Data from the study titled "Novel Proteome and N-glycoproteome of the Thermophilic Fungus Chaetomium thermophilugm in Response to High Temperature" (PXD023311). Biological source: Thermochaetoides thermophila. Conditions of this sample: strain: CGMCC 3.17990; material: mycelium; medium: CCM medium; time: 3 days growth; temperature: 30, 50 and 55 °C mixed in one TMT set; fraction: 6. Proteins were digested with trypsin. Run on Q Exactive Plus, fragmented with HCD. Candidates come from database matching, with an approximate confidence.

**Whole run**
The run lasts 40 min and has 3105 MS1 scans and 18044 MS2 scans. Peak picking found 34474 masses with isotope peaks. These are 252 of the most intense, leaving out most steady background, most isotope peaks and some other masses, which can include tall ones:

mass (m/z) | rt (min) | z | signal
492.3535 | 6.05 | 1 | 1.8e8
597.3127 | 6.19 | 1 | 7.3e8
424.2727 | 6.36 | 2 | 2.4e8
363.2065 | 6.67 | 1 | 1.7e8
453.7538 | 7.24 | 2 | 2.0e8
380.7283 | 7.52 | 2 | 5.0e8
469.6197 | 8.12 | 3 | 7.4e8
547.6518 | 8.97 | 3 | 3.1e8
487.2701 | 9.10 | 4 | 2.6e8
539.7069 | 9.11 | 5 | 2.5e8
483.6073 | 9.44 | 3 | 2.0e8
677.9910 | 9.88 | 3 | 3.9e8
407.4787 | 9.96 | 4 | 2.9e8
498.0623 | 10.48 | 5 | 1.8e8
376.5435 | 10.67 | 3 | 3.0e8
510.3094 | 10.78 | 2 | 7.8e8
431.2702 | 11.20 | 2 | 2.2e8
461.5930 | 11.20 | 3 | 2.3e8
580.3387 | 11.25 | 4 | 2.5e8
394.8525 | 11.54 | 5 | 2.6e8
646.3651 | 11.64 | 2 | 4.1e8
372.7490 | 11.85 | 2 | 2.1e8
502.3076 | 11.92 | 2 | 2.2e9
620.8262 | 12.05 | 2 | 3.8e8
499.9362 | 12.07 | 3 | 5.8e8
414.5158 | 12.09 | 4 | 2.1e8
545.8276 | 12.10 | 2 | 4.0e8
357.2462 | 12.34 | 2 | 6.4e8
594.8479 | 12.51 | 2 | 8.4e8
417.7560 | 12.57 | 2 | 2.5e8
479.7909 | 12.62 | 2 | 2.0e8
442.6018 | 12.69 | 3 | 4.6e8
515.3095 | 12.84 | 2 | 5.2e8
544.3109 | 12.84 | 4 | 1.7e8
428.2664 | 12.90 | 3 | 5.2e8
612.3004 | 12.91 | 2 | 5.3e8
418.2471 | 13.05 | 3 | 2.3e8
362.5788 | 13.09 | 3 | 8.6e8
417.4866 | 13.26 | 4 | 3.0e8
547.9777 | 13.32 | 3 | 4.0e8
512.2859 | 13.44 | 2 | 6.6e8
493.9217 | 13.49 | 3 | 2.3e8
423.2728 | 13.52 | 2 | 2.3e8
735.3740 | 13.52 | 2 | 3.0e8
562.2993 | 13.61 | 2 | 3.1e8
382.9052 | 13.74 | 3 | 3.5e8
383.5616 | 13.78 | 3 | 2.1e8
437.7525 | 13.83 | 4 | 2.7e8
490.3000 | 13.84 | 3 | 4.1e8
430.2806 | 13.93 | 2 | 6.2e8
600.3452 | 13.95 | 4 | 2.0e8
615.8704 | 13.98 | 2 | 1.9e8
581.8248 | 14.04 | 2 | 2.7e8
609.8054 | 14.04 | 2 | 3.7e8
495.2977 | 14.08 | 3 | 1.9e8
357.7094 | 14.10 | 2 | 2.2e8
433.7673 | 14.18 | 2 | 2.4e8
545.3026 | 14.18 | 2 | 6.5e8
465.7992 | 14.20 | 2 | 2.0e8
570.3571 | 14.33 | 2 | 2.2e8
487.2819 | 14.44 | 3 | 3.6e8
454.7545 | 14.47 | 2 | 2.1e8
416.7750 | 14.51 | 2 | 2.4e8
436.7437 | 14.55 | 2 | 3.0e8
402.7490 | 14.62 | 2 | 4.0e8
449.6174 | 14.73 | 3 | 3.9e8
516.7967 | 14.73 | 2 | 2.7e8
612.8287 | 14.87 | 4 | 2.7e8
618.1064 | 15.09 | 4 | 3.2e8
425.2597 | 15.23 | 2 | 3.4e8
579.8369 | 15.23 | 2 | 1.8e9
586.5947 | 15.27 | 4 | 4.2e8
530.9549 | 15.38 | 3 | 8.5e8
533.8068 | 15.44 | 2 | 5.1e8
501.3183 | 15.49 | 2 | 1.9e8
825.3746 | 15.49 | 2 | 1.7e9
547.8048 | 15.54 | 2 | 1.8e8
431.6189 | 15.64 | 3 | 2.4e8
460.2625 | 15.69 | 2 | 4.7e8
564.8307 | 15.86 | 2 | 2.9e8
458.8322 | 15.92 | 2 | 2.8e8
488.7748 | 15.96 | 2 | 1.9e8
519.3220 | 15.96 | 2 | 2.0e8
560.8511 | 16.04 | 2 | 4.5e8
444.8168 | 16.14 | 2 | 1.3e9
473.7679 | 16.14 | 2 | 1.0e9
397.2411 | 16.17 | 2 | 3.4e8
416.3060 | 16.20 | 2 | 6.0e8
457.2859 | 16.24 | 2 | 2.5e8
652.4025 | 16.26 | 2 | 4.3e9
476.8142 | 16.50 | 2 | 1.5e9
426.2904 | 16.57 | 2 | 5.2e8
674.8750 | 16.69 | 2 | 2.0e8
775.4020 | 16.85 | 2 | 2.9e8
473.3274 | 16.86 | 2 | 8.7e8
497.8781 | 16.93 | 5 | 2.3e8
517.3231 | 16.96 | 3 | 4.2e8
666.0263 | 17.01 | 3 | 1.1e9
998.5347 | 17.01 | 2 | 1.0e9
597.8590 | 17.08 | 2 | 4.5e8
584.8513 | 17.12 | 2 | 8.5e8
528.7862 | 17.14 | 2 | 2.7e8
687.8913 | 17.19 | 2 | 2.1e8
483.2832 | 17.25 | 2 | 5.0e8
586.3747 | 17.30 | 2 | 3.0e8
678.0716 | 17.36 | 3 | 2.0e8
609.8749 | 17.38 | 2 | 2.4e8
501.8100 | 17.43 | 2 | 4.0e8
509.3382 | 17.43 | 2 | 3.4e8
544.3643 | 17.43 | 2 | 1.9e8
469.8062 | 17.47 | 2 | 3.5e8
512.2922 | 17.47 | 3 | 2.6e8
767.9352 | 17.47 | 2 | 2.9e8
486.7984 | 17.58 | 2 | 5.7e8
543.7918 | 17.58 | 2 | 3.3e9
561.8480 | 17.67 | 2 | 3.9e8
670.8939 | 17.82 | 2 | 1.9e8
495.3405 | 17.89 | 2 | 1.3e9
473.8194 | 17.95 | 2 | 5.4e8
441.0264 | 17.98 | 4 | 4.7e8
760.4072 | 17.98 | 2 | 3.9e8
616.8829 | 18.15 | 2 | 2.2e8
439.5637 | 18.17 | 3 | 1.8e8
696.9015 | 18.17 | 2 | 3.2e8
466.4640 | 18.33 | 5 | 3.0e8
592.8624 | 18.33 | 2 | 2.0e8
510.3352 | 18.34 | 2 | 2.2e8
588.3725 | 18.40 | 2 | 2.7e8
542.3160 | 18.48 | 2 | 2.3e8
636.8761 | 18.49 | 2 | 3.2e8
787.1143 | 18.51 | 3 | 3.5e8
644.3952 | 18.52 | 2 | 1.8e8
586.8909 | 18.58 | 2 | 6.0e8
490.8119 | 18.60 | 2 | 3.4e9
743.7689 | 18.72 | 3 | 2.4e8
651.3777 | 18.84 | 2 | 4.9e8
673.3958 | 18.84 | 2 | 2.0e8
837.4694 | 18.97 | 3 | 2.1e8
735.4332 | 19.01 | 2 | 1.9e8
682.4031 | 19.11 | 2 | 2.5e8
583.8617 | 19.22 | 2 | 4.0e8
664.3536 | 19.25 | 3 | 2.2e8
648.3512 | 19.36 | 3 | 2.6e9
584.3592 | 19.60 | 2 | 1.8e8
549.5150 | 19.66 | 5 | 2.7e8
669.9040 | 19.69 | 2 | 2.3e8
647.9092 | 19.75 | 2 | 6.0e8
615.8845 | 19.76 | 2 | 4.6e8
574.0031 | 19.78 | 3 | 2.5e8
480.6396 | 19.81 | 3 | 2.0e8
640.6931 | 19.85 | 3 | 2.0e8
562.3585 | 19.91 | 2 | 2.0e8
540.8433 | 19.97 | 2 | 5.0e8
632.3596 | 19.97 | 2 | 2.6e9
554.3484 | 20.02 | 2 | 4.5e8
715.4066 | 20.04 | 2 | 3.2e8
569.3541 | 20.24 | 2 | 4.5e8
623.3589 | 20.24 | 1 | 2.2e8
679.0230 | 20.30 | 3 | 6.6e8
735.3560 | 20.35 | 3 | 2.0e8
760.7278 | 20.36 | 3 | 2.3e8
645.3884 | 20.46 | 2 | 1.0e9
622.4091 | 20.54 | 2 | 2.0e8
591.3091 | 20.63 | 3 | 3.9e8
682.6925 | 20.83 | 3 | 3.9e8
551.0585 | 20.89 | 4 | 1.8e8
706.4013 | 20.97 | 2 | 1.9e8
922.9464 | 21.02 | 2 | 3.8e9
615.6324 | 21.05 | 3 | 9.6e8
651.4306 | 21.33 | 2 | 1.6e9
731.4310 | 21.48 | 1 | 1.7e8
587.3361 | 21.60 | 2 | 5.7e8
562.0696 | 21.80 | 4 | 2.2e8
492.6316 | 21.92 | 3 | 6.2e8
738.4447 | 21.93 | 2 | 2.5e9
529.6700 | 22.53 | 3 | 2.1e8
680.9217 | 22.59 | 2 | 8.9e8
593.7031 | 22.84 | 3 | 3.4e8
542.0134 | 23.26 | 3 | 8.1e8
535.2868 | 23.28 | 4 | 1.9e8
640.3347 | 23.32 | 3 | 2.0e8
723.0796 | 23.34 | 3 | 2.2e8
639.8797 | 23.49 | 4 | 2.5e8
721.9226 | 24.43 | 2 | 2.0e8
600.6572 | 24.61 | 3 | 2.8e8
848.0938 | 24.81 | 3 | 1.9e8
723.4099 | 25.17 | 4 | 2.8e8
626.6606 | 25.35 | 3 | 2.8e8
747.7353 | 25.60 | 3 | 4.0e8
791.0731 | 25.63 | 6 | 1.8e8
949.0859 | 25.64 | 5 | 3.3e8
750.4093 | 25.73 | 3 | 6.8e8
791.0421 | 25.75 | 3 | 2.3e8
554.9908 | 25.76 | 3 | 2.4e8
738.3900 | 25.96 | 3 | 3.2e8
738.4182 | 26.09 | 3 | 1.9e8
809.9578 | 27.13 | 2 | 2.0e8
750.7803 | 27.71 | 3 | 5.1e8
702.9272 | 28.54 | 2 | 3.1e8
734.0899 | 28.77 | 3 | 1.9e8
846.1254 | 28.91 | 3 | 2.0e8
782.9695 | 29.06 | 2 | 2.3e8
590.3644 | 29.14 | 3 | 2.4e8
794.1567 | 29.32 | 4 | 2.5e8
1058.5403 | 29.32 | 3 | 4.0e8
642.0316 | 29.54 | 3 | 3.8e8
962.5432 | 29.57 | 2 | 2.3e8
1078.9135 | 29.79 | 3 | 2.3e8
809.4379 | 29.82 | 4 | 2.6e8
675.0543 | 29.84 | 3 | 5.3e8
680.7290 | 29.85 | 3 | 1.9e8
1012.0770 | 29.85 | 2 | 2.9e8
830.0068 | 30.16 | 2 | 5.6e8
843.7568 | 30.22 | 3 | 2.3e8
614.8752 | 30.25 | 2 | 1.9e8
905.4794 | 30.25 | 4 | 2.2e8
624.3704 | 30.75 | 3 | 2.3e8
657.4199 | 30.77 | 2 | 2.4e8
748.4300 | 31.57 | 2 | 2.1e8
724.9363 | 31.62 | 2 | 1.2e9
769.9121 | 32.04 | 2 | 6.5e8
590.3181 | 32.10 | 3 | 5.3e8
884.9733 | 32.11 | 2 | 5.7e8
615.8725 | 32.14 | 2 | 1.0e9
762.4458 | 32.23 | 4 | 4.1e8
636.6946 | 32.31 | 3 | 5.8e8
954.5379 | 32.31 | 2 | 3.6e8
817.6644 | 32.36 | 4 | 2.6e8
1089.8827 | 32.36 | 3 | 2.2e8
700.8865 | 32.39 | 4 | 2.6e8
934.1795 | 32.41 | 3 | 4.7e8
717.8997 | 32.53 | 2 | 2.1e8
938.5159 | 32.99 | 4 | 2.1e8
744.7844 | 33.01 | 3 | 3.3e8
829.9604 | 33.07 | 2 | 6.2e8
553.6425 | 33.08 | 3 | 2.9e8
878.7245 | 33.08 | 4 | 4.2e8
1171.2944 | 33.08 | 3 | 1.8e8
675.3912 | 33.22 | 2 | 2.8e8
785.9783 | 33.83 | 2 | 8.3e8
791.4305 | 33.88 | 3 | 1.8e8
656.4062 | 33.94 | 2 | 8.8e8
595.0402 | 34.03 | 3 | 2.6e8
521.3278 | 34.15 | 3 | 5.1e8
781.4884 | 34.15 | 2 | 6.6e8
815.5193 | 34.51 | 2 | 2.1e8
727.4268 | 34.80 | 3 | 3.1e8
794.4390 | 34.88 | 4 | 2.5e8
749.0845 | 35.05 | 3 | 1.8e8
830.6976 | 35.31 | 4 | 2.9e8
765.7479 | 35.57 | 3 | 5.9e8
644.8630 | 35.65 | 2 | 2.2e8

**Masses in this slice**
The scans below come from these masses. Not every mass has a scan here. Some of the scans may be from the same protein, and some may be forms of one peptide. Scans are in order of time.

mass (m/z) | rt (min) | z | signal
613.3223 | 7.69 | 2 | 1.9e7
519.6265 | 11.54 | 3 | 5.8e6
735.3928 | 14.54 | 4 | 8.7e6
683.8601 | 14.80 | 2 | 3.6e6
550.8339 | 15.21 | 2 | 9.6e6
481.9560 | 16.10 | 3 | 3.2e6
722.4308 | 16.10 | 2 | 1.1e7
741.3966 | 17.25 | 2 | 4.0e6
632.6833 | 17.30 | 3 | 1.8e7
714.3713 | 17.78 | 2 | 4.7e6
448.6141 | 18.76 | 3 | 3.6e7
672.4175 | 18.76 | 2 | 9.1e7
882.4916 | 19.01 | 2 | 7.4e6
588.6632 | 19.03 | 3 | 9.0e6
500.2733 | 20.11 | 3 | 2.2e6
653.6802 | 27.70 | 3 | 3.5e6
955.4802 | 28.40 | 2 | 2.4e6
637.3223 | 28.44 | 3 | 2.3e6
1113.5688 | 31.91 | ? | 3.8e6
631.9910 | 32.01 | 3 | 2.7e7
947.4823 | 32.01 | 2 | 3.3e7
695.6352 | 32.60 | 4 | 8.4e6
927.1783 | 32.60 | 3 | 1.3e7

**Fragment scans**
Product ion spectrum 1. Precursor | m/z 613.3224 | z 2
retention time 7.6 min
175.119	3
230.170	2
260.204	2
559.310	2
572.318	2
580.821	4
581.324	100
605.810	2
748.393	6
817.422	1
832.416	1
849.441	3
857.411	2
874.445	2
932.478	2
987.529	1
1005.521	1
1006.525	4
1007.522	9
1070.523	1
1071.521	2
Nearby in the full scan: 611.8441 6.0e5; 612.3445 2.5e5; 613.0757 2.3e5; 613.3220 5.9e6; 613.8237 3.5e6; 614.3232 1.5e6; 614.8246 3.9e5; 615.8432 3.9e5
Marked peaks: 175.119 y1; 748.393 y7; 849.441 y8; 832.416 y8-NH3; 817.422 b6-CH4SO; 874.445 b7-CH4SO; 987.529 b8-CH4SO; 581.324 precursor-CH4SO++; 230.170 intact tag
Peptide matches: {"[TMT6plex]-M[Oxidation]TSTSQGLR": 0.90}

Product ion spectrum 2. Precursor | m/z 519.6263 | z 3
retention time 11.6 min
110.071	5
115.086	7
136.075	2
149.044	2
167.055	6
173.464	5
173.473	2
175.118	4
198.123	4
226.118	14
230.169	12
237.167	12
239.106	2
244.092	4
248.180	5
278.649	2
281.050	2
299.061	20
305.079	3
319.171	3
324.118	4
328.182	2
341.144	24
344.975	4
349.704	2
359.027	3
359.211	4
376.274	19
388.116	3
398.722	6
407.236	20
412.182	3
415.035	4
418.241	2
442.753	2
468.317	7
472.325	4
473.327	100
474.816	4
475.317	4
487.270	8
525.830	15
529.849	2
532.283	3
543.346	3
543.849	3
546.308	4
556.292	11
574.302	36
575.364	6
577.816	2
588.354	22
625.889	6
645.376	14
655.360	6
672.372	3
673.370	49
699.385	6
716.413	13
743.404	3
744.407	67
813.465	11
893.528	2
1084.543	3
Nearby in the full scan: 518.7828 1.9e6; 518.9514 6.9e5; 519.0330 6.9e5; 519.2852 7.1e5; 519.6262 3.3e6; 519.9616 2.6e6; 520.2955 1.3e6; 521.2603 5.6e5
Marked peaks: 376.274 y1; 473.327 y2; 237.167 y2++; 588.354 y3; 716.413 y4; 813.465 y5; 407.236 y5++; 442.753 y6++; 359.211 b1; 487.270 b2; 574.302 b3; 673.370 b4; 744.407 b5; 1084.543 b8; 699.385 y4-NH3; 349.704 y4-H2O++; 398.722 y5-NH3++; 556.292 b3-H2O; 655.360 b4-H2O; 546.308 a3; 645.376 a4; 198.123 internal PQ-CO; 226.118 internal PQ; 244.092 internal QD; 341.144 internal PQD; 412.182 internal APQD; 230.169 intact tag
Peptide matches: {"[TMT6plex]-EQSVAPQDPK[TMT6plex]": 0.99}

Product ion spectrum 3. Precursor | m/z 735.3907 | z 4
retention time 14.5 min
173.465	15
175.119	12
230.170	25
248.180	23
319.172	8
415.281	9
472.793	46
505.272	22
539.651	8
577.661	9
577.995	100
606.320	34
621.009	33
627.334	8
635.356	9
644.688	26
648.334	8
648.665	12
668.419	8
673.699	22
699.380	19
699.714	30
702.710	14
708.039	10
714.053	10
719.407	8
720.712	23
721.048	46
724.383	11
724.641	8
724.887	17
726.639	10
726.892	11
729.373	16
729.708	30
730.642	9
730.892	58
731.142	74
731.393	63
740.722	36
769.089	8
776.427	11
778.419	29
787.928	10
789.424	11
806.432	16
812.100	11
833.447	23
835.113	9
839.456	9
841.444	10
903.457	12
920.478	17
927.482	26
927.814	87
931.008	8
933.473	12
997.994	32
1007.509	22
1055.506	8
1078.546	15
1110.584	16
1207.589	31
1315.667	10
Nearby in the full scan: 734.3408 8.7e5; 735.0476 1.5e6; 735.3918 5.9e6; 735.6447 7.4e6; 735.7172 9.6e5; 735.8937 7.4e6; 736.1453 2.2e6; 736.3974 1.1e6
Marked peaks: 175.119 y1; 319.172 y3; 505.272 y5; 606.320 y6; 719.407 y7; 776.427 y8; 833.447 y9; 920.478 y10; 1007.509 y11; 1078.546 y12; 1207.589 y13; 933.473 y17++; 997.994 y18++; 1055.506 y19++; 415.281 b3++; 472.793 b4++; 539.651 b8+++; 577.995 b9+++; 931.008 b10++; 621.009 b10+++; 644.688 b11+++; 673.699 b12+++; 702.710 b13+++; 1110.584 b15++; 740.722 b15+++; 778.419 b16+++; 812.100 b17+++; 903.457 y10-NH3; 730.892 precursor-H2O++++; 731.142 precursor-NH3++++; 230.170 intact tag; 731.393 precursor-NH3++++ 13C
Peptide matches: {"[TMT6plex]-LK[TMT6plex]EDEGK[TMT6plex]EDEASSGGLTSVGSR": 0.99}

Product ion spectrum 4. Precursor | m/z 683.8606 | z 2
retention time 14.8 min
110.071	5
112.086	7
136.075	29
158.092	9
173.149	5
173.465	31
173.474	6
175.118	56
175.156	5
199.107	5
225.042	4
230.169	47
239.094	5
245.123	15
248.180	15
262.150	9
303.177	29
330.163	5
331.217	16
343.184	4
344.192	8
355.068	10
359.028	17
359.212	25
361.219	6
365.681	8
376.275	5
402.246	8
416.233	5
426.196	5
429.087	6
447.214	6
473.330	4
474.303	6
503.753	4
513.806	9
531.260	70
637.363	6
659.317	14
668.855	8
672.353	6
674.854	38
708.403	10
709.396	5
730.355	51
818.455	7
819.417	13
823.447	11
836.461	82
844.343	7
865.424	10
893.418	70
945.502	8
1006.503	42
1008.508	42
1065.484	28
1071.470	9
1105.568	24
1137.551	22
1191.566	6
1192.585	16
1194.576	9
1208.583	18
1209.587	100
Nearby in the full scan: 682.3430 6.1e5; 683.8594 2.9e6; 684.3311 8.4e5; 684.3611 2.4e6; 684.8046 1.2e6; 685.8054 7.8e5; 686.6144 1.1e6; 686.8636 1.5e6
Marked peaks: 175.118 y1; 262.150 y2; 361.219 y3; 474.303 y4; 637.363 y5; 708.403 y6; 836.461 y7; 1008.508 y9; 359.212 b1; 416.233 b2; 531.260 b3; 659.317 b4; 730.355 b5; 893.418 b6; 1006.503 b7; 1105.568 b8; 158.092 y1-NH3; 245.123 y2-NH3; 344.192 y3-NH3; 818.455 y7-H2O; 331.217 a1; 865.424 a6; 674.854 precursor-H2O++; 112.086 immonium R-NH3; 136.075 immonium Y; 230.169 intact tag
Peptide matches: {"[TMT6plex]-EGDQAYLVSR": 0.99}

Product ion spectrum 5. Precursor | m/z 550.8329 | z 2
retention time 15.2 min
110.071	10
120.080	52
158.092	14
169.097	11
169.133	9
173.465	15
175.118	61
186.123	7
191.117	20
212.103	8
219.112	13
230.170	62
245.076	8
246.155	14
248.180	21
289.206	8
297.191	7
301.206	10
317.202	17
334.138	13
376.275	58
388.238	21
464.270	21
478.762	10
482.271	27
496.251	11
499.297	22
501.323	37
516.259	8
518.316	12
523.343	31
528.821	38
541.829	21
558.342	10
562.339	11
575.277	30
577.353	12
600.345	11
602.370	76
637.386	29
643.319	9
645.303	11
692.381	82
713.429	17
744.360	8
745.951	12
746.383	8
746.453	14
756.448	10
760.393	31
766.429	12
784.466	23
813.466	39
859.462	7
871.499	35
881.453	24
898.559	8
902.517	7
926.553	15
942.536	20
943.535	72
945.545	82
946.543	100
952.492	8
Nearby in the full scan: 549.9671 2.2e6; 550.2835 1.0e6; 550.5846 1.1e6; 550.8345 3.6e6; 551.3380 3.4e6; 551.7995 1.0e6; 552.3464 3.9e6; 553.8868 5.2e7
Marked peaks: 175.118 y1; 499.297 y5; 600.345 y6; 713.429 y7; 784.466 y8; 317.202 b1; 388.238 b2; 501.323 b3; 602.370 b4; 756.448 b6; 813.466 b7; 926.553 b8; 158.092 y1-NH3; 482.271 y5-NH3; 289.206 a1; 898.559 a8; 541.829 precursor-H2O++; 212.103 internal PGG; 230.170 intact tag
Peptide matches: {"[TMT6plex]-SALTPGGLR": 0.99}

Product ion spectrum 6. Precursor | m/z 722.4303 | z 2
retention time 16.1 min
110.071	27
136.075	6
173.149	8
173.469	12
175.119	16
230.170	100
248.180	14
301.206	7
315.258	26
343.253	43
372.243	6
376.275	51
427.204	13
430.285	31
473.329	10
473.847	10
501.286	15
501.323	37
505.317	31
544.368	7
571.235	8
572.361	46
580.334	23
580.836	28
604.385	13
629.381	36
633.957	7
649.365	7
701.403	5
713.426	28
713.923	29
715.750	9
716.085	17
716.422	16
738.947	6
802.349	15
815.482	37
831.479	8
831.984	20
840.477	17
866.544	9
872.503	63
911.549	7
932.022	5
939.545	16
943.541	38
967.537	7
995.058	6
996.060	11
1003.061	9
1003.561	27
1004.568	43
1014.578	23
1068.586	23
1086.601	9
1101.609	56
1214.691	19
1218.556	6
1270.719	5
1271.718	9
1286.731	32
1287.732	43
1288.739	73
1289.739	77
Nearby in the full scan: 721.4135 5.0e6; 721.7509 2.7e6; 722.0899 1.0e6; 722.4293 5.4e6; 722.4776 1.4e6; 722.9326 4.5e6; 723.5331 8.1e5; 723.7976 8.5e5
Marked peaks: 376.275 y1; 505.317 y2; 604.385 y3; 815.482 y5; 872.503 y6; 943.541 y7; 1014.578 y8; 1101.609 y9; 343.253 b1; 430.285 b2; 501.323 b3; 572.361 b4; 629.381 b5; 840.477 b7; 939.545 b8; 1068.586 b9; 701.403 y4-NH3; 315.258 a1; 473.329 a3; 544.368 a4; 911.549 a8; 713.426 precursor-H2O++; 713.923 precursor-NH3++; 230.170 intact tag
Peptide matches: {"[TMT6plex]-LSAAGPNVEK[TMT6plex]": 0.99}

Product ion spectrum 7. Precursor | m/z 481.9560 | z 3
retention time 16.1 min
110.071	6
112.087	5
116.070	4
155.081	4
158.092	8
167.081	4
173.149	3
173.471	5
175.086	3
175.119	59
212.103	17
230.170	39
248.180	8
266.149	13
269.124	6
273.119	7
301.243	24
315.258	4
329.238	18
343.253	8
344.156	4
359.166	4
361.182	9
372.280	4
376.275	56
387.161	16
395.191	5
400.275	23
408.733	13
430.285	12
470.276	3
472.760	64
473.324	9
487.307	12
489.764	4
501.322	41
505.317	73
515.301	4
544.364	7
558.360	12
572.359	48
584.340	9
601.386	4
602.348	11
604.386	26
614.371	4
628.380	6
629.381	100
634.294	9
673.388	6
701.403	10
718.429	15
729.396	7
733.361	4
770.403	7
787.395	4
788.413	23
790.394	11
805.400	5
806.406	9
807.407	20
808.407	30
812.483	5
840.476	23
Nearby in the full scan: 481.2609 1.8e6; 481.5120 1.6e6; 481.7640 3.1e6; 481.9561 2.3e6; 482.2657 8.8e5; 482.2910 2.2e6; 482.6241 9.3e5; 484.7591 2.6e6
Same neutral mass as scan 6, in a different charge state and at about the same time. Shared peaks include scan 6's b2, b3, b4, b5, b7, y1, y2 and y3.
Marked peaks: 376.275 y1; 505.317 y2; 604.386 y3; 718.429 y4; 343.253 b1; 430.285 b2; 501.322 b3; 572.359 b4; 629.381 b5; 840.476 b7; 487.307 y2-H2O; 701.403 y4-NH3; 315.258 a1; 473.324 a3; 544.364 a4; 601.386 a5; 812.483 a7; 155.081 internal GP; 212.103 internal PN; 269.124 internal GPN; 230.170 intact tag
Peptide matches: {"[TMT6plex]-LSAAGPNVEK[TMT6plex]": 0.99}

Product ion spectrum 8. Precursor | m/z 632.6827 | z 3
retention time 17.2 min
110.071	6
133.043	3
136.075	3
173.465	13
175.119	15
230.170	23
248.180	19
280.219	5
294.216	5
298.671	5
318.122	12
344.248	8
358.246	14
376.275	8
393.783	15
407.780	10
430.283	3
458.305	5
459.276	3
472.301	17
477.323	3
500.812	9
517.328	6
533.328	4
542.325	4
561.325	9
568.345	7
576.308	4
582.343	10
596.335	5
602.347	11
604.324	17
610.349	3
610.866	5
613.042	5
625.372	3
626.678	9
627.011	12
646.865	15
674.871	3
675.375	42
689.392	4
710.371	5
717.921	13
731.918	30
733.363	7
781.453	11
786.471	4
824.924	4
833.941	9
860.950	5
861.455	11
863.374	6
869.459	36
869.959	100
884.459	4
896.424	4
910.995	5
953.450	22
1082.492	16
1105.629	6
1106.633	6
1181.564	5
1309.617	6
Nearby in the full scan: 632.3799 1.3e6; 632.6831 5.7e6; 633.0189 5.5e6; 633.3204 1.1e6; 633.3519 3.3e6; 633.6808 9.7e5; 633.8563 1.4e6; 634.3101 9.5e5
Marked peaks: 175.119 y1; 604.324 y5; 733.363 y6; 896.424 y7; 953.450 y8; 1082.492 y9; 1181.564 y10; 1309.617 y11; 294.216 b1++; 358.246 b2++; 407.780 b3++; 472.301 b4++; 500.812 b5++; 582.343 b6++; 646.865 b7++; 675.375 b8++; 731.918 b9++; 781.453 b10++; 318.122 y2-NH3; 626.678 precursor-H2O+++; 627.011 precursor-NH3+++; 133.043 immonium C(cam); 136.075 immonium Y; 230.170 intact tag
Peptide matches: {"[TMT6plex]-K[TMT6plex]QVEGYEGLVC[Carbamidomethyl]R": 0.99}

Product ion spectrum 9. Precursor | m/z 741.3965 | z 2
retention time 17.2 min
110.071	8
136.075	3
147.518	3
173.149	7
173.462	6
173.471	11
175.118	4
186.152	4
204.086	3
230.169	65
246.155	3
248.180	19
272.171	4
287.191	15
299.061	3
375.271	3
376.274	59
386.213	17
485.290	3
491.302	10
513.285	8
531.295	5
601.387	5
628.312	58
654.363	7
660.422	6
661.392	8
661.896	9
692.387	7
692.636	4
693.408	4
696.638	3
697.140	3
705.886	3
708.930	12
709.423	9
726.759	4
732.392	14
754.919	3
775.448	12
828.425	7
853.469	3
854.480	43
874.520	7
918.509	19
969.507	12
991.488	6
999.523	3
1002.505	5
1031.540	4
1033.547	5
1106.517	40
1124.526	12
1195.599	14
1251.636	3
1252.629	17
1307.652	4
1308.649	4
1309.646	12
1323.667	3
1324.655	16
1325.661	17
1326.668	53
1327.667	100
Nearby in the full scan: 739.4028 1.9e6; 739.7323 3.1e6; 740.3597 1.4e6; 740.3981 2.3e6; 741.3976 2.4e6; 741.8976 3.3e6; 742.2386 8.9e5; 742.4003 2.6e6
Marked peaks: 376.274 y1; 491.302 y2; 654.363 y3; 854.480 y5; 969.507 y6; 1195.599 y8; 287.191 b1; 513.285 b3; 628.312 b4; 828.425 b6; 991.488 b7; 1106.517 b8; 485.290 a3; 732.392 precursor-H2O++; 136.075 immonium Y; 230.169 intact tag
Peptide matches: {"[TMT6plex]-GPEDLSYDK[TMT6plex]": 0.99}

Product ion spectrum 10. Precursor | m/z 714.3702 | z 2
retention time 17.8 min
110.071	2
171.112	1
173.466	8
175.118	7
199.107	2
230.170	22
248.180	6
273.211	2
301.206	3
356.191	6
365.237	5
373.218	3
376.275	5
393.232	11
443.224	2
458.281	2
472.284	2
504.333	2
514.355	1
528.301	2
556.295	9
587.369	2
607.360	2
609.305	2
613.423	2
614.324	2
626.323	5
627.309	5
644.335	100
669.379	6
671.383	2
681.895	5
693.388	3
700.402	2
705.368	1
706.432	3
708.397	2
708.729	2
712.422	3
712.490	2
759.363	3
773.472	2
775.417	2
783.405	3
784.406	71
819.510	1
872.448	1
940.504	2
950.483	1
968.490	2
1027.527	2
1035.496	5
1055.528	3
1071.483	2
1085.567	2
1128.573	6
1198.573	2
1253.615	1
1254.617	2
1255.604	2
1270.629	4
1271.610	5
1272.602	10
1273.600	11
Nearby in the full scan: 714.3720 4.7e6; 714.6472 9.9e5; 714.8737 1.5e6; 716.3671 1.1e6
Marked peaks: 175.118 y1; 373.218 y3; 644.335 y6; 759.363 y7; 872.448 y8; 393.232 b1; 556.295 b2; 669.379 b3; 784.406 b4; 968.490 b6; 1055.528 b7; 1253.615 b9; 356.191 y3-NH3; 443.224 y4-NH3; 626.323 y6-H2O; 627.309 y6-NH3; 950.483 b6-H2O; 365.237 a1; 528.301 a2; 1027.527 a7; 705.368 precursor-H2O++; 171.112 internal PT-CO; 199.107 internal PT; 230.170 intact tag; 1254.617 b9 13C
Peptide matches: {"[TMT6plex]-YYIDPSSPTR": 0.99}
Likely interfering peptide: [TMT6plex]-YSEIVGSSK[TMT6plex], charge 2, m/z 714.41; its peaks: 376.275 y1; 607.360 y4; 609.305 b3; 706.432 y5; 819.510 y6

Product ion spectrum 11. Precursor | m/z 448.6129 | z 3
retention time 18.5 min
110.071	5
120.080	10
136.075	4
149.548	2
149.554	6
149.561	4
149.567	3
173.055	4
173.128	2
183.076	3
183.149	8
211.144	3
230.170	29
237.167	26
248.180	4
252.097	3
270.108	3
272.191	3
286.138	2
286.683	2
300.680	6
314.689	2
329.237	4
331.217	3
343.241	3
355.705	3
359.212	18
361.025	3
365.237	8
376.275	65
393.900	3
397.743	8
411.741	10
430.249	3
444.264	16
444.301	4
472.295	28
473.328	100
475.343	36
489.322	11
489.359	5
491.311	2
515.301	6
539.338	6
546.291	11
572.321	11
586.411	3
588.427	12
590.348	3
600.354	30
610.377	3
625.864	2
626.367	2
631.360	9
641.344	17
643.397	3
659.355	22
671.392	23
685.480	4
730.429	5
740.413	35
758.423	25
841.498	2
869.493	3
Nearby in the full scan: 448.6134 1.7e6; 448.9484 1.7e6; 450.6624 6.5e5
Marked peaks: 376.275 y1; 473.328 y2; 237.167 y2++; 586.411 y3; 359.212 b1; 472.295 b2; 600.354 b3; 671.392 b4; 758.423 b5; 740.413 b5-H2O; 331.217 a1; 444.301 a2; 643.397 a4; 730.429 a5; 183.149 internal LP-CO; 211.144 internal LP; 230.170 intact tag
Peptide matches: {"[TMT6plex]-EIQASLPK[TMT6plex]": 0.99}

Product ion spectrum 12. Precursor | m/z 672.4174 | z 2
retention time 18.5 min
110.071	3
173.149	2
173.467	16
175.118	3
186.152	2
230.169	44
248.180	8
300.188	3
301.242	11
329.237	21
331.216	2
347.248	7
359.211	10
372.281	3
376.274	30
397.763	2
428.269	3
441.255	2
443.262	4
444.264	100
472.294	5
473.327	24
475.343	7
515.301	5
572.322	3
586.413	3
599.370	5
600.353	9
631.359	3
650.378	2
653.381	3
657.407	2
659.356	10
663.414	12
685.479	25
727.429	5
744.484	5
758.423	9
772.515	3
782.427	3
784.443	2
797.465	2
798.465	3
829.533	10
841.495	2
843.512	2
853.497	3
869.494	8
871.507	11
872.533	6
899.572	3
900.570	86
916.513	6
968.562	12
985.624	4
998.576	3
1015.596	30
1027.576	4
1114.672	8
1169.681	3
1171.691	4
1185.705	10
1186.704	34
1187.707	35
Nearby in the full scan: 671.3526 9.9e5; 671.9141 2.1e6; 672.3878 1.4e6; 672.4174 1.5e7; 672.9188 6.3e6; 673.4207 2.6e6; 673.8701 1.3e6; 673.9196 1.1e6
The same neutral mass as scan 11, at another charge and at about the same time. Recurring here: that scan's b1, b2, b3, b5, y1, y2 and y3.
Marked peaks: 376.274 y1; 473.327 y2; 586.413 y3; 744.484 y5; 872.533 y6; 985.624 y7; 359.211 b1; 472.294 b2; 600.353 b3; 758.423 b5; 871.507 b6; 968.562 b7; 653.381 b4-H2O; 853.497 b6-H2O; 331.216 a1; 843.512 a6; 663.414 precursor-H2O++; 230.169 intact tag
Peptide matches: {"[TMT6plex]-EIQASLPK[TMT6plex]": 0.99}

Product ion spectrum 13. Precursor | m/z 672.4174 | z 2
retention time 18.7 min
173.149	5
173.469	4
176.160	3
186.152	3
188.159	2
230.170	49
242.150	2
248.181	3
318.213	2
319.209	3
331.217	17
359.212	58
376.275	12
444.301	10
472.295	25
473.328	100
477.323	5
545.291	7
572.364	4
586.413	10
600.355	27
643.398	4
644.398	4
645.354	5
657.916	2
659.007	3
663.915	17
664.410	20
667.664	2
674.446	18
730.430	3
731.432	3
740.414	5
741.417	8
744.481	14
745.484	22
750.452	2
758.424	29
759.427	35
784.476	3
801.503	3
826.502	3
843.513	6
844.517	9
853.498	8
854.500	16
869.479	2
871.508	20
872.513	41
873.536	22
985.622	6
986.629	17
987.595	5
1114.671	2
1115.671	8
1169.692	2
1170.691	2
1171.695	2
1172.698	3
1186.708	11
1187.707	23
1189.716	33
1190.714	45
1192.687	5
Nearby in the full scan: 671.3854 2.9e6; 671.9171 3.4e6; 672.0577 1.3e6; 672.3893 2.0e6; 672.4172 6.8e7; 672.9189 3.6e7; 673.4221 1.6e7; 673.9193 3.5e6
The same precursor as scan 12 and at about the same time. Recurring here: that scan's b3, b5, b6, y1, y2, y3, y5 and y7.
Marked peaks: 376.275 y1; 473.328 y2; 586.413 y3; 744.481 y5; 985.622 y7; 359.212 b1; 472.295 b2; 600.355 b3; 758.424 b5; 871.508 b6; 740.414 b5-H2O; 853.498 b6-H2O; 331.217 a1; 444.301 a2; 572.364 a3; 730.430 a5; 843.513 a6; 242.150 internal IQ; 230.170 intact tag
Peptide matches: {"[TMT6plex]-EIQASLPK[TMT6plex]": 0.99}

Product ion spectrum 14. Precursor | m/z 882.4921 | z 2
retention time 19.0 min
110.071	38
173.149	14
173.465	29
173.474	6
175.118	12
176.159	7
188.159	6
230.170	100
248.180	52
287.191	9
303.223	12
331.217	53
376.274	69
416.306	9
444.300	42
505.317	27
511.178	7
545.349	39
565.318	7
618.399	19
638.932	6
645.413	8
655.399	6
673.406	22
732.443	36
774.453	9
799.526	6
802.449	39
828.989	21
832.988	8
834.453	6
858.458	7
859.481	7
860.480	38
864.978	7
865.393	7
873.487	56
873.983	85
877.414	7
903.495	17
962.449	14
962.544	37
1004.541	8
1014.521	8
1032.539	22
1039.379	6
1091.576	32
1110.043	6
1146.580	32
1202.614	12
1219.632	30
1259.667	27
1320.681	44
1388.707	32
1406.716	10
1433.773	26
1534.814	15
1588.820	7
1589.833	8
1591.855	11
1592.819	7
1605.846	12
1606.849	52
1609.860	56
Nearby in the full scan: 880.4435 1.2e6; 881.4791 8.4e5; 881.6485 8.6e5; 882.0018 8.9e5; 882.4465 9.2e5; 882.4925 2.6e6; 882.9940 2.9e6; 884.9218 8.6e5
Marked peaks: 376.274 y1; 505.317 y2; 618.399 y3; 732.443 y4; 1091.576 y7; 1219.632 y8; 1320.681 y9; 1433.773 y10; 331.217 b1; 444.300 b2; 545.349 b3; 673.406 b4; 802.449 b5; 903.495 b6; 1032.539 b7; 1146.580 b8; 1259.667 b9; 1388.707 b10; 1202.614 y8-NH3; 655.399 b4-H2O; 1014.521 b7-H2O; 303.223 a1; 416.306 a2; 645.413 a4; 774.453 a5; 1004.541 a7; 873.487 precursor-H2O++; 873.983 precursor-NH3++; 230.170 intact tag
Peptide matches: {"[TMT6plex]-TLTQETENLEK[TMT6plex]": 0.99}

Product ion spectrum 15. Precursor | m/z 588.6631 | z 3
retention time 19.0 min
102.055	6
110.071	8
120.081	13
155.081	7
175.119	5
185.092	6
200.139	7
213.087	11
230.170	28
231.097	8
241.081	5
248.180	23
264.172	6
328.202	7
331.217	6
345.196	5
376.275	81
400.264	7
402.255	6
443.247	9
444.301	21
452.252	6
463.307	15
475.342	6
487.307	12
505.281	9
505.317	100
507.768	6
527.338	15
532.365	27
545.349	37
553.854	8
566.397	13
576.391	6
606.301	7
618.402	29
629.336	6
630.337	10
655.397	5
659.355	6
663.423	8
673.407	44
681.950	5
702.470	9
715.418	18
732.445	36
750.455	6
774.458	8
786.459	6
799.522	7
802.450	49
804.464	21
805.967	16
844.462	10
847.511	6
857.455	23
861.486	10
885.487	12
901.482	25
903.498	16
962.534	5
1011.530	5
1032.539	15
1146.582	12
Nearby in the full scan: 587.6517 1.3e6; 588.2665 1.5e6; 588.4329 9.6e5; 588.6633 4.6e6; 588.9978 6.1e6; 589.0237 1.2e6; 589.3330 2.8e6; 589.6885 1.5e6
The same neutral mass as scan 14, at another charge and at about the same time. Shared peaks include scan 14's b5, b6, b7, b8, y1, y2, y3 and y4.
Marked peaks: 376.275 y1; 505.317 y2; 618.402 y3; 732.445 y4; 861.486 y5; 962.534 y6; 331.217 b1; 444.301 b2; 545.349 b3; 673.407 b4; 802.450 b5; 903.498 b6; 1032.539 b7; 1146.582 b8; 487.307 y2-H2O; 715.418 y4-NH3; 844.462 y5-NH3; 527.338 b3-H2O; 655.397 b4-H2O; 885.487 b6-H2O; 774.458 a5; 213.087 internal ET-H2O; 231.097 internal ET; 102.055 immonium E; 230.170 intact tag
Peptide matches: {"[TMT6plex]-TLTQETENLEK[TMT6plex]": 0.99}

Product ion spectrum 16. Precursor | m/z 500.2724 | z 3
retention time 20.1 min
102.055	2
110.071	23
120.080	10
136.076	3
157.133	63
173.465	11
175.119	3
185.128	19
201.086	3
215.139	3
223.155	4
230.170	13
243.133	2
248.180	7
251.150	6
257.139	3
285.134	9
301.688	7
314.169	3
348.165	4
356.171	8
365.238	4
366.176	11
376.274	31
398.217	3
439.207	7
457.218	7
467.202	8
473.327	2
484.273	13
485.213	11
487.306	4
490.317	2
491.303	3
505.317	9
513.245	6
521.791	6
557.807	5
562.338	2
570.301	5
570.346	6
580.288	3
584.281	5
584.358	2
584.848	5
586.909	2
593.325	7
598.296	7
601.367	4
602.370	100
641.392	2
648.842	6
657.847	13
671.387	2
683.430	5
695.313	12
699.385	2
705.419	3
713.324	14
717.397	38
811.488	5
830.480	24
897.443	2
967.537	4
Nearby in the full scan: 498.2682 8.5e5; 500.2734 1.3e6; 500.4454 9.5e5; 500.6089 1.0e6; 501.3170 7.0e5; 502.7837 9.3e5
Marked peaks: 376.274 y1; 505.317 y2; 602.370 y3; 301.688 y3++; 717.397 y4; 830.480 y5; 967.537 y6; 484.273 y6++; 557.807 y7++; 593.325 y8++; 657.847 y9++; 185.128 b2; 314.169 b3; 897.443 b8; 487.306 y2-H2O; 584.358 y3-H2O; 699.385 y4-H2O; 648.842 y9-H2O++; 157.133 a2; 201.086 internal EA; 215.139 internal LE-CO; 223.155 internal HL-CO; 243.133 internal LE; 251.150 internal HL; 257.139 internal FH-CO; 285.134 internal FH; 356.171 internal AFH; 366.176 internal HLD; 398.217 internal FHL; 485.213 internal EAFH; 513.245 internal FHLD; 102.055 immonium E; 110.071 immonium H; 120.080 immonium F; 230.170 intact tag
Peptide matches: {"ALEAFHLDPEK[TMT6plex]": 0.99}

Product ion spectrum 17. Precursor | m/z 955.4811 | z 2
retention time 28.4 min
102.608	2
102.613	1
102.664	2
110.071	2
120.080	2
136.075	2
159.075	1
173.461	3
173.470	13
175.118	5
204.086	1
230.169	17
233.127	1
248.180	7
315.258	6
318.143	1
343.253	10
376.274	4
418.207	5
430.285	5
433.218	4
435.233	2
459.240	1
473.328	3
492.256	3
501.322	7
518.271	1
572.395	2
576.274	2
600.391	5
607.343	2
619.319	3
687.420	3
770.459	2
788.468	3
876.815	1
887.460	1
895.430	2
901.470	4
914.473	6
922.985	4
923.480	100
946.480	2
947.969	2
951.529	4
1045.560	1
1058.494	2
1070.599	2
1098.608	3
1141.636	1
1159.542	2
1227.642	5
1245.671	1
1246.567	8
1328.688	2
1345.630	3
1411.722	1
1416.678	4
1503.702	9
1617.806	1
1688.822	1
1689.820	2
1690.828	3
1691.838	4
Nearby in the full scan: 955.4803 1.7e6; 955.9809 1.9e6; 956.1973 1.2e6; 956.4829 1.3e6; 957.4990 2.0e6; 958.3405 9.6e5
Marked peaks: 175.118 y1; 435.233 y3; 343.253 b1; 430.285 b2; 501.322 b3; 600.391 b4; 687.420 b5; 788.468 b6; 951.529 b7; 1098.608 b8; 1227.642 b9; 1328.688 b10; 418.207 y3-NH3; 518.271 y4-CH4SO; 619.319 y5-CH4SO; 895.430 y7-CH4SO; 1058.494 y8-CH4SO; 1159.542 y9-CH4SO; 1246.567 y10-CH4SO; 1345.630 y11-CH4SO; 1416.678 y12-CH4SO; 1503.702 y13-CH4SO; 770.459 b6-H2O; 1411.722 b11-CH4SO; 315.258 a1; 473.328 a3; 572.395 a4; 1070.599 a8; 923.480 precursor-CH4SO++; 946.480 precursor-H2O++; 120.080 immonium F; 136.075 immonium Y; 230.169 intact tag
Peptide matches: {"[TMT6plex]-ISAVSTYFETM[Oxidation]PYR": 0.99}

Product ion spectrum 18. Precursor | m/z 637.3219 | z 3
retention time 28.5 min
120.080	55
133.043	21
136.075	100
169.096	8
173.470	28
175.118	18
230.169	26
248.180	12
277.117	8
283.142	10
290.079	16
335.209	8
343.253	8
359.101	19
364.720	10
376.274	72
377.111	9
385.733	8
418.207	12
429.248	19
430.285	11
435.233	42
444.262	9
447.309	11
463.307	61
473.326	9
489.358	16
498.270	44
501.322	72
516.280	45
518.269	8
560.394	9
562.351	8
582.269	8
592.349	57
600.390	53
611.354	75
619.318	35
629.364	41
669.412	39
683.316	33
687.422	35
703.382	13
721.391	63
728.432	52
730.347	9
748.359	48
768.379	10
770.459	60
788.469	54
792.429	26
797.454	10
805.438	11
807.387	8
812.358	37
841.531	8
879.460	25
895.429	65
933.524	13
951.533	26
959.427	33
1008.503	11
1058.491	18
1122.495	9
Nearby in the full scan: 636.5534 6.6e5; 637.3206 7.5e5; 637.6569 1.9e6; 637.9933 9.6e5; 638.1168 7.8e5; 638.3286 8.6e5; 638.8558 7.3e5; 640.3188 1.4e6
The same neutral mass as scan 17, in a different charge state and at about the same time. Shared peaks include scan 17's b2, b3, b4, b5, b6, b7, y1 and y3.
Marked peaks: 175.118 y1; 435.233 y3; 582.269 y4; 683.316 y5; 812.358 y6; 959.427 y7; 1122.495 y8; 343.253 b1; 430.285 b2; 501.322 b3; 600.390 b4; 687.422 b5; 788.469 b6; 951.533 b7; 418.207 y3-NH3; 518.269 y4-CH4SO; 619.318 y5-CH4SO; 748.359 y6-CH4SO; 895.429 y7-CH4SO; 1058.491 y8-CH4SO; 669.412 b5-H2O; 770.459 b6-H2O; 933.524 b7-H2O; 473.326 a3; 277.117 internal FE; 120.080 immonium F; 136.075 immonium Y; 230.169 intact tag
Peptide matches: {"[TMT6plex]-ISAVSTYFETM[Oxidation]PYR": 0.99}

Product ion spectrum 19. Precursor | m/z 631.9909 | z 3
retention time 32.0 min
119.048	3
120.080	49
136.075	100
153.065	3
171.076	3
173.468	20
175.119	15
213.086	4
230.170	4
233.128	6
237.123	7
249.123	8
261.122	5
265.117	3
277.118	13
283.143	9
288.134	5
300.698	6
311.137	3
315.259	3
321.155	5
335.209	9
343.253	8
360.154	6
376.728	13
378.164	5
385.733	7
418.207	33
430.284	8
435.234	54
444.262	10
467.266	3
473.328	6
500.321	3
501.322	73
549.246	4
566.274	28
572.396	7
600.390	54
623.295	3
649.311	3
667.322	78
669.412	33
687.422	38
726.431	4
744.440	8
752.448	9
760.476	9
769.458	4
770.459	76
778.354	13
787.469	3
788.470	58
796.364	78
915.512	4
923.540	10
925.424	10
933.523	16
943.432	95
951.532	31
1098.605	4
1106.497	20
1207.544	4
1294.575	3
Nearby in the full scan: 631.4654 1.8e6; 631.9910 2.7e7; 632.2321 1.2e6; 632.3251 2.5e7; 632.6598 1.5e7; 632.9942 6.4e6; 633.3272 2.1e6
Compared with scan 18, this peptide measures about 15.99 Da lighter. Shared peaks include scan 18's b2, b3, b4, b5, b6, b7, y1 and y3. Moved by the same mass: scan 18's y4 to 566.274, y5 to 667.322, y6 to 796.364, y7 to 943.432, y8 to 1106.497.
Marked peaks: 175.119 y1; 435.234 y3; 566.274 y4; 667.322 y5; 796.364 y6; 943.432 y7; 1106.497 y8; 1207.544 y9; 1294.575 y10; 343.253 b1; 430.284 b2; 501.322 b3; 600.390 b4; 687.422 b5; 788.470 b6; 951.532 b7; 1098.605 b8; 321.155 y2-NH3; 418.207 y3-NH3; 549.246 y4-NH3; 649.311 y5-H2O; 778.354 y6-H2O; 925.424 y7-H2O; 669.412 b5-H2O; 770.459 b6-H2O; 933.523 b7-H2O; 315.259 a1; 473.328 a3; 572.396 a4; 760.476 a6; 923.540 a7; 233.128 internal PY-CO; 237.123 internal TY-CO; 249.123 internal FE-CO; 261.122 internal PY; 265.117 internal TY; 277.118 internal FE; 283.143 internal YF-CO; 311.137 internal YF; 360.154 internal FET-H2O; 378.164 internal FET; 120.080 immonium F; 136.075 immonium Y; 230.170 intact tag
Peptide matches: {"[TMT6plex]-ISAVSTYFETMPYR": 0.99}

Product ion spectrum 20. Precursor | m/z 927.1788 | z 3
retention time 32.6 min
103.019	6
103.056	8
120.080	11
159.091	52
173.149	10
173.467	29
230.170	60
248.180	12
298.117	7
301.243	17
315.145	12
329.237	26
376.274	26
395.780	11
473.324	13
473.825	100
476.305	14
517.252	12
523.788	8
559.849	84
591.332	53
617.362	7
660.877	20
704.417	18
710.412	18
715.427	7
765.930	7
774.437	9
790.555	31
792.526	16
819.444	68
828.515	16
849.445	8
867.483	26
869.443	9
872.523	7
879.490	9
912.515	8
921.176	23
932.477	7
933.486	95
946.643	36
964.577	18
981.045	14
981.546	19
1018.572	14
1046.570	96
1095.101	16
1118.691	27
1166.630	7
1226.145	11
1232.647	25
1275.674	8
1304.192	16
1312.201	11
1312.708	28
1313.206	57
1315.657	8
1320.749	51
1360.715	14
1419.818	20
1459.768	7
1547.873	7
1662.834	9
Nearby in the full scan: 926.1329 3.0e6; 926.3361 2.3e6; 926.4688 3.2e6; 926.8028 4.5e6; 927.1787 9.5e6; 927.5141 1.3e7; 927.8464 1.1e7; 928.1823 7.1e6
Marked peaks: 376.274 y1; 790.555 y3; 395.780 y3++; 946.643 y5; 473.825 y5++; 1118.691 y7; 559.849 y7++; 617.362 y8++; 1320.749 y9; 660.877 y9++; 1419.818 y10; 710.412 y10++; 1547.873 y11; 774.437 y11++; 867.483 y12++; 981.045 y14++; 1095.101 y16++; 1226.145 y18++; 329.237 b1; 476.305 b2; 591.332 b3; 704.417 b4; 819.444 b5; 933.486 b6; 1046.570 b7; 1232.647 b8; 1360.715 b9; 1459.768 b10; 765.930 y11-NH3++; 301.243 a1; 1018.572 a7; 921.176 precursor-H2O+++; 315.145 internal WQ; 120.080 immonium F; 159.091 immonium W; 230.170 intact tag; 981.546 y14++ 13C
Peptide matches: {"[TMT6plex]-VFDLDNIWQVSDGDGVGK[TMT6plex]K[TMT6plex]": 0.99}

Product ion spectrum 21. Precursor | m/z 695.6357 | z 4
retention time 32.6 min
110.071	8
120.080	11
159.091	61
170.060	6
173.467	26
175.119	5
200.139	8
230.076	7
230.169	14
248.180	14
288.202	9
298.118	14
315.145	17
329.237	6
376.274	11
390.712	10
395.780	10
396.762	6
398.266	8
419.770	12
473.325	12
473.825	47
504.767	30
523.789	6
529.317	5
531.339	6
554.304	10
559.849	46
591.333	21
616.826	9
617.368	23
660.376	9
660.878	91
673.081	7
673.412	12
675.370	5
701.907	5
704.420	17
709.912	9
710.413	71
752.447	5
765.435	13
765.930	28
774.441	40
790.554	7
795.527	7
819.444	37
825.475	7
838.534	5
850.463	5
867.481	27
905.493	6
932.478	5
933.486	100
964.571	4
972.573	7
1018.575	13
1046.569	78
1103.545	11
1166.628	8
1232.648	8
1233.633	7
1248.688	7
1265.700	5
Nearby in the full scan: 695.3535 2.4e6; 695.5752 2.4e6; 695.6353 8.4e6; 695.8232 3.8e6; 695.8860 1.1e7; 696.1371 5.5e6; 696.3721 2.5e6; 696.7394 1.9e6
The same neutral mass as scan 20, in a different charge state and at about the same time. The peaks in common include scan 20's y3++, y5++, y7++, y8++, y9++, y10++, y11++ and y12++.
Marked peaks: 376.274 y1; 790.554 y3; 395.780 y3++; 473.825 y5++; 531.339 y6++; 559.849 y7++; 617.368 y8++; 660.878 y9++; 710.413 y10++; 774.441 y11++; 867.481 y12++; 329.237 b1; 591.333 b3; 704.420 b4; 819.444 b5; 933.486 b6; 1046.569 b7; 1232.648 b8; 765.435 y11-H2O++; 765.930 y11-NH3++; 905.493 a6; 1018.575 a7; 230.076 internal DN; 315.145 internal WQ; 120.080 immonium F; 159.091 immonium W; 230.169 intact tag
Peptide matches: {"[TMT6plex]-VFDLDNIWQVSDGDGVGK[TMT6plex]K[TMT6plex]": 0.99}

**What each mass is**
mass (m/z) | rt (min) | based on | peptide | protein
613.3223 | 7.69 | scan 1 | [TMT6plex]-M[Oxidation]TSTSQGLR | Secreted protein (G0SFS7)
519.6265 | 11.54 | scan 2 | [TMT6plex]-EQSVAPQDPK[TMT6plex] | Ubiquitin carboxyl-terminal hydrolase-like protein (G0S6J3)
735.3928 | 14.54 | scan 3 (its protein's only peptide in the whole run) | [TMT6plex]-LK[TMT6plex]EDEGK[TMT6plex]EDEASSGGLTSVGSR | Uncharacterized protein (G0RYX0) (rests on one peptide)
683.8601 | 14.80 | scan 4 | [TMT6plex]-EGDQAYLVSR | Ubiquitin carboxyl-terminal hydrolase-like protein (G0S6J3)
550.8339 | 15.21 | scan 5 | [TMT6plex]-SALTPGGLR | Serine hydroxymethyltransferase (G0S282)
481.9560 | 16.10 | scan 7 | [TMT6plex]-LSAAGPNVEK[TMT6plex] | Ubiquitin carboxyl-terminal hydrolase-like protein (G0S6J3)
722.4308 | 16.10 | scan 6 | [TMT6plex]-LSAAGPNVEK[TMT6plex] | Ubiquitin carboxyl-terminal hydrolase-like protein (G0S6J3)
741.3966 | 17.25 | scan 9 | [TMT6plex]-GPEDLSYDK[TMT6plex] | Secreted protein (G0SFS7)
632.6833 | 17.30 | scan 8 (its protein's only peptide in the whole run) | [TMT6plex]-K[TMT6plex]QVEGYEGLVC[Carbamidomethyl]R | Rhodopsin family protein (G0SD00) (rests on one peptide)
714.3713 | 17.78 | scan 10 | [TMT6plex]-YYIDPSSPTR | Ubiquitin carboxyl-terminal hydrolase-like protein (G0S6J3)
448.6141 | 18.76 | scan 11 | [TMT6plex]-EIQASLPK[TMT6plex] | Serine hydroxymethyltransferase (G0S282)
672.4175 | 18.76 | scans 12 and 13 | [TMT6plex]-EIQASLPK[TMT6plex] | Serine hydroxymethyltransferase (G0S282)
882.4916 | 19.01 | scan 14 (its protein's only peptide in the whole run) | [TMT6plex]-TLTQETENLEK[TMT6plex] | Uncharacterized protein (G0SCD5) (rests on one peptide)
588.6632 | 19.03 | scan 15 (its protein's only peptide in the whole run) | [TMT6plex]-TLTQETENLEK[TMT6plex] | Uncharacterized protein (G0SCD5) (rests on one peptide)
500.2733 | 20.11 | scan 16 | ALEAFHLDPEK[TMT6plex] | Serine hydroxymethyltransferase (G0S282)
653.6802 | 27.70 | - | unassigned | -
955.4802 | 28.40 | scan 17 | [TMT6plex]-ISAVSTYFETM[Oxidation]PYR | Serine hydroxymethyltransferase (G0S282)
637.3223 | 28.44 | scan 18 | [TMT6plex]-ISAVSTYFETM[Oxidation]PYR | Serine hydroxymethyltransferase (G0S282)
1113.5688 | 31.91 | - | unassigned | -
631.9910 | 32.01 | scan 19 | [TMT6plex]-ISAVSTYFETMPYR | Serine hydroxymethyltransferase (G0S282)
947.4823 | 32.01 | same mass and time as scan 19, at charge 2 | [TMT6plex]-ISAVSTYFETMPYR | Serine hydroxymethyltransferase (G0S282)
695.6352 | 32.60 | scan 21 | [TMT6plex]-VFDLDNIWQVSDGDGVGK[TMT6plex]K[TMT6plex] | Secreted protein (G0SFS7)
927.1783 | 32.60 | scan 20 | [TMT6plex]-VFDLDNIWQVSDGDGVGK[TMT6plex]K[TMT6plex] | Secreted protein (G0SFS7)

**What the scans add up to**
- Scans 1, 9, 20 and 21: 3 peptides of Secreted protein (CTHT_0071970, G0SFS7, Chaetomium thermophilum). These scans cover residues 72-80, 184-202 and 336-344 of its 373 residues.
- Scans 2, 4, 6, 7 and 10: 4 peptides of Ubiquitin carboxyl-terminal hydrolase-like protein (CTHT_0026420, G0S6J3, Chaetomium thermophilum). These scans cover residues 940-949, 994-1003, 1360-1369 and 1421-1430 of its 2887 residues.
- Scans 5, 11, 12, 13, 16, 17, 18 and 19: 4 peptides of Serine hydroxymethyltransferase (CTHT_0016310, G0S282, Chaetomium thermophilum). These scans cover residues 99-109, 159-172, 393-401 and 433-440 of its 487 residues.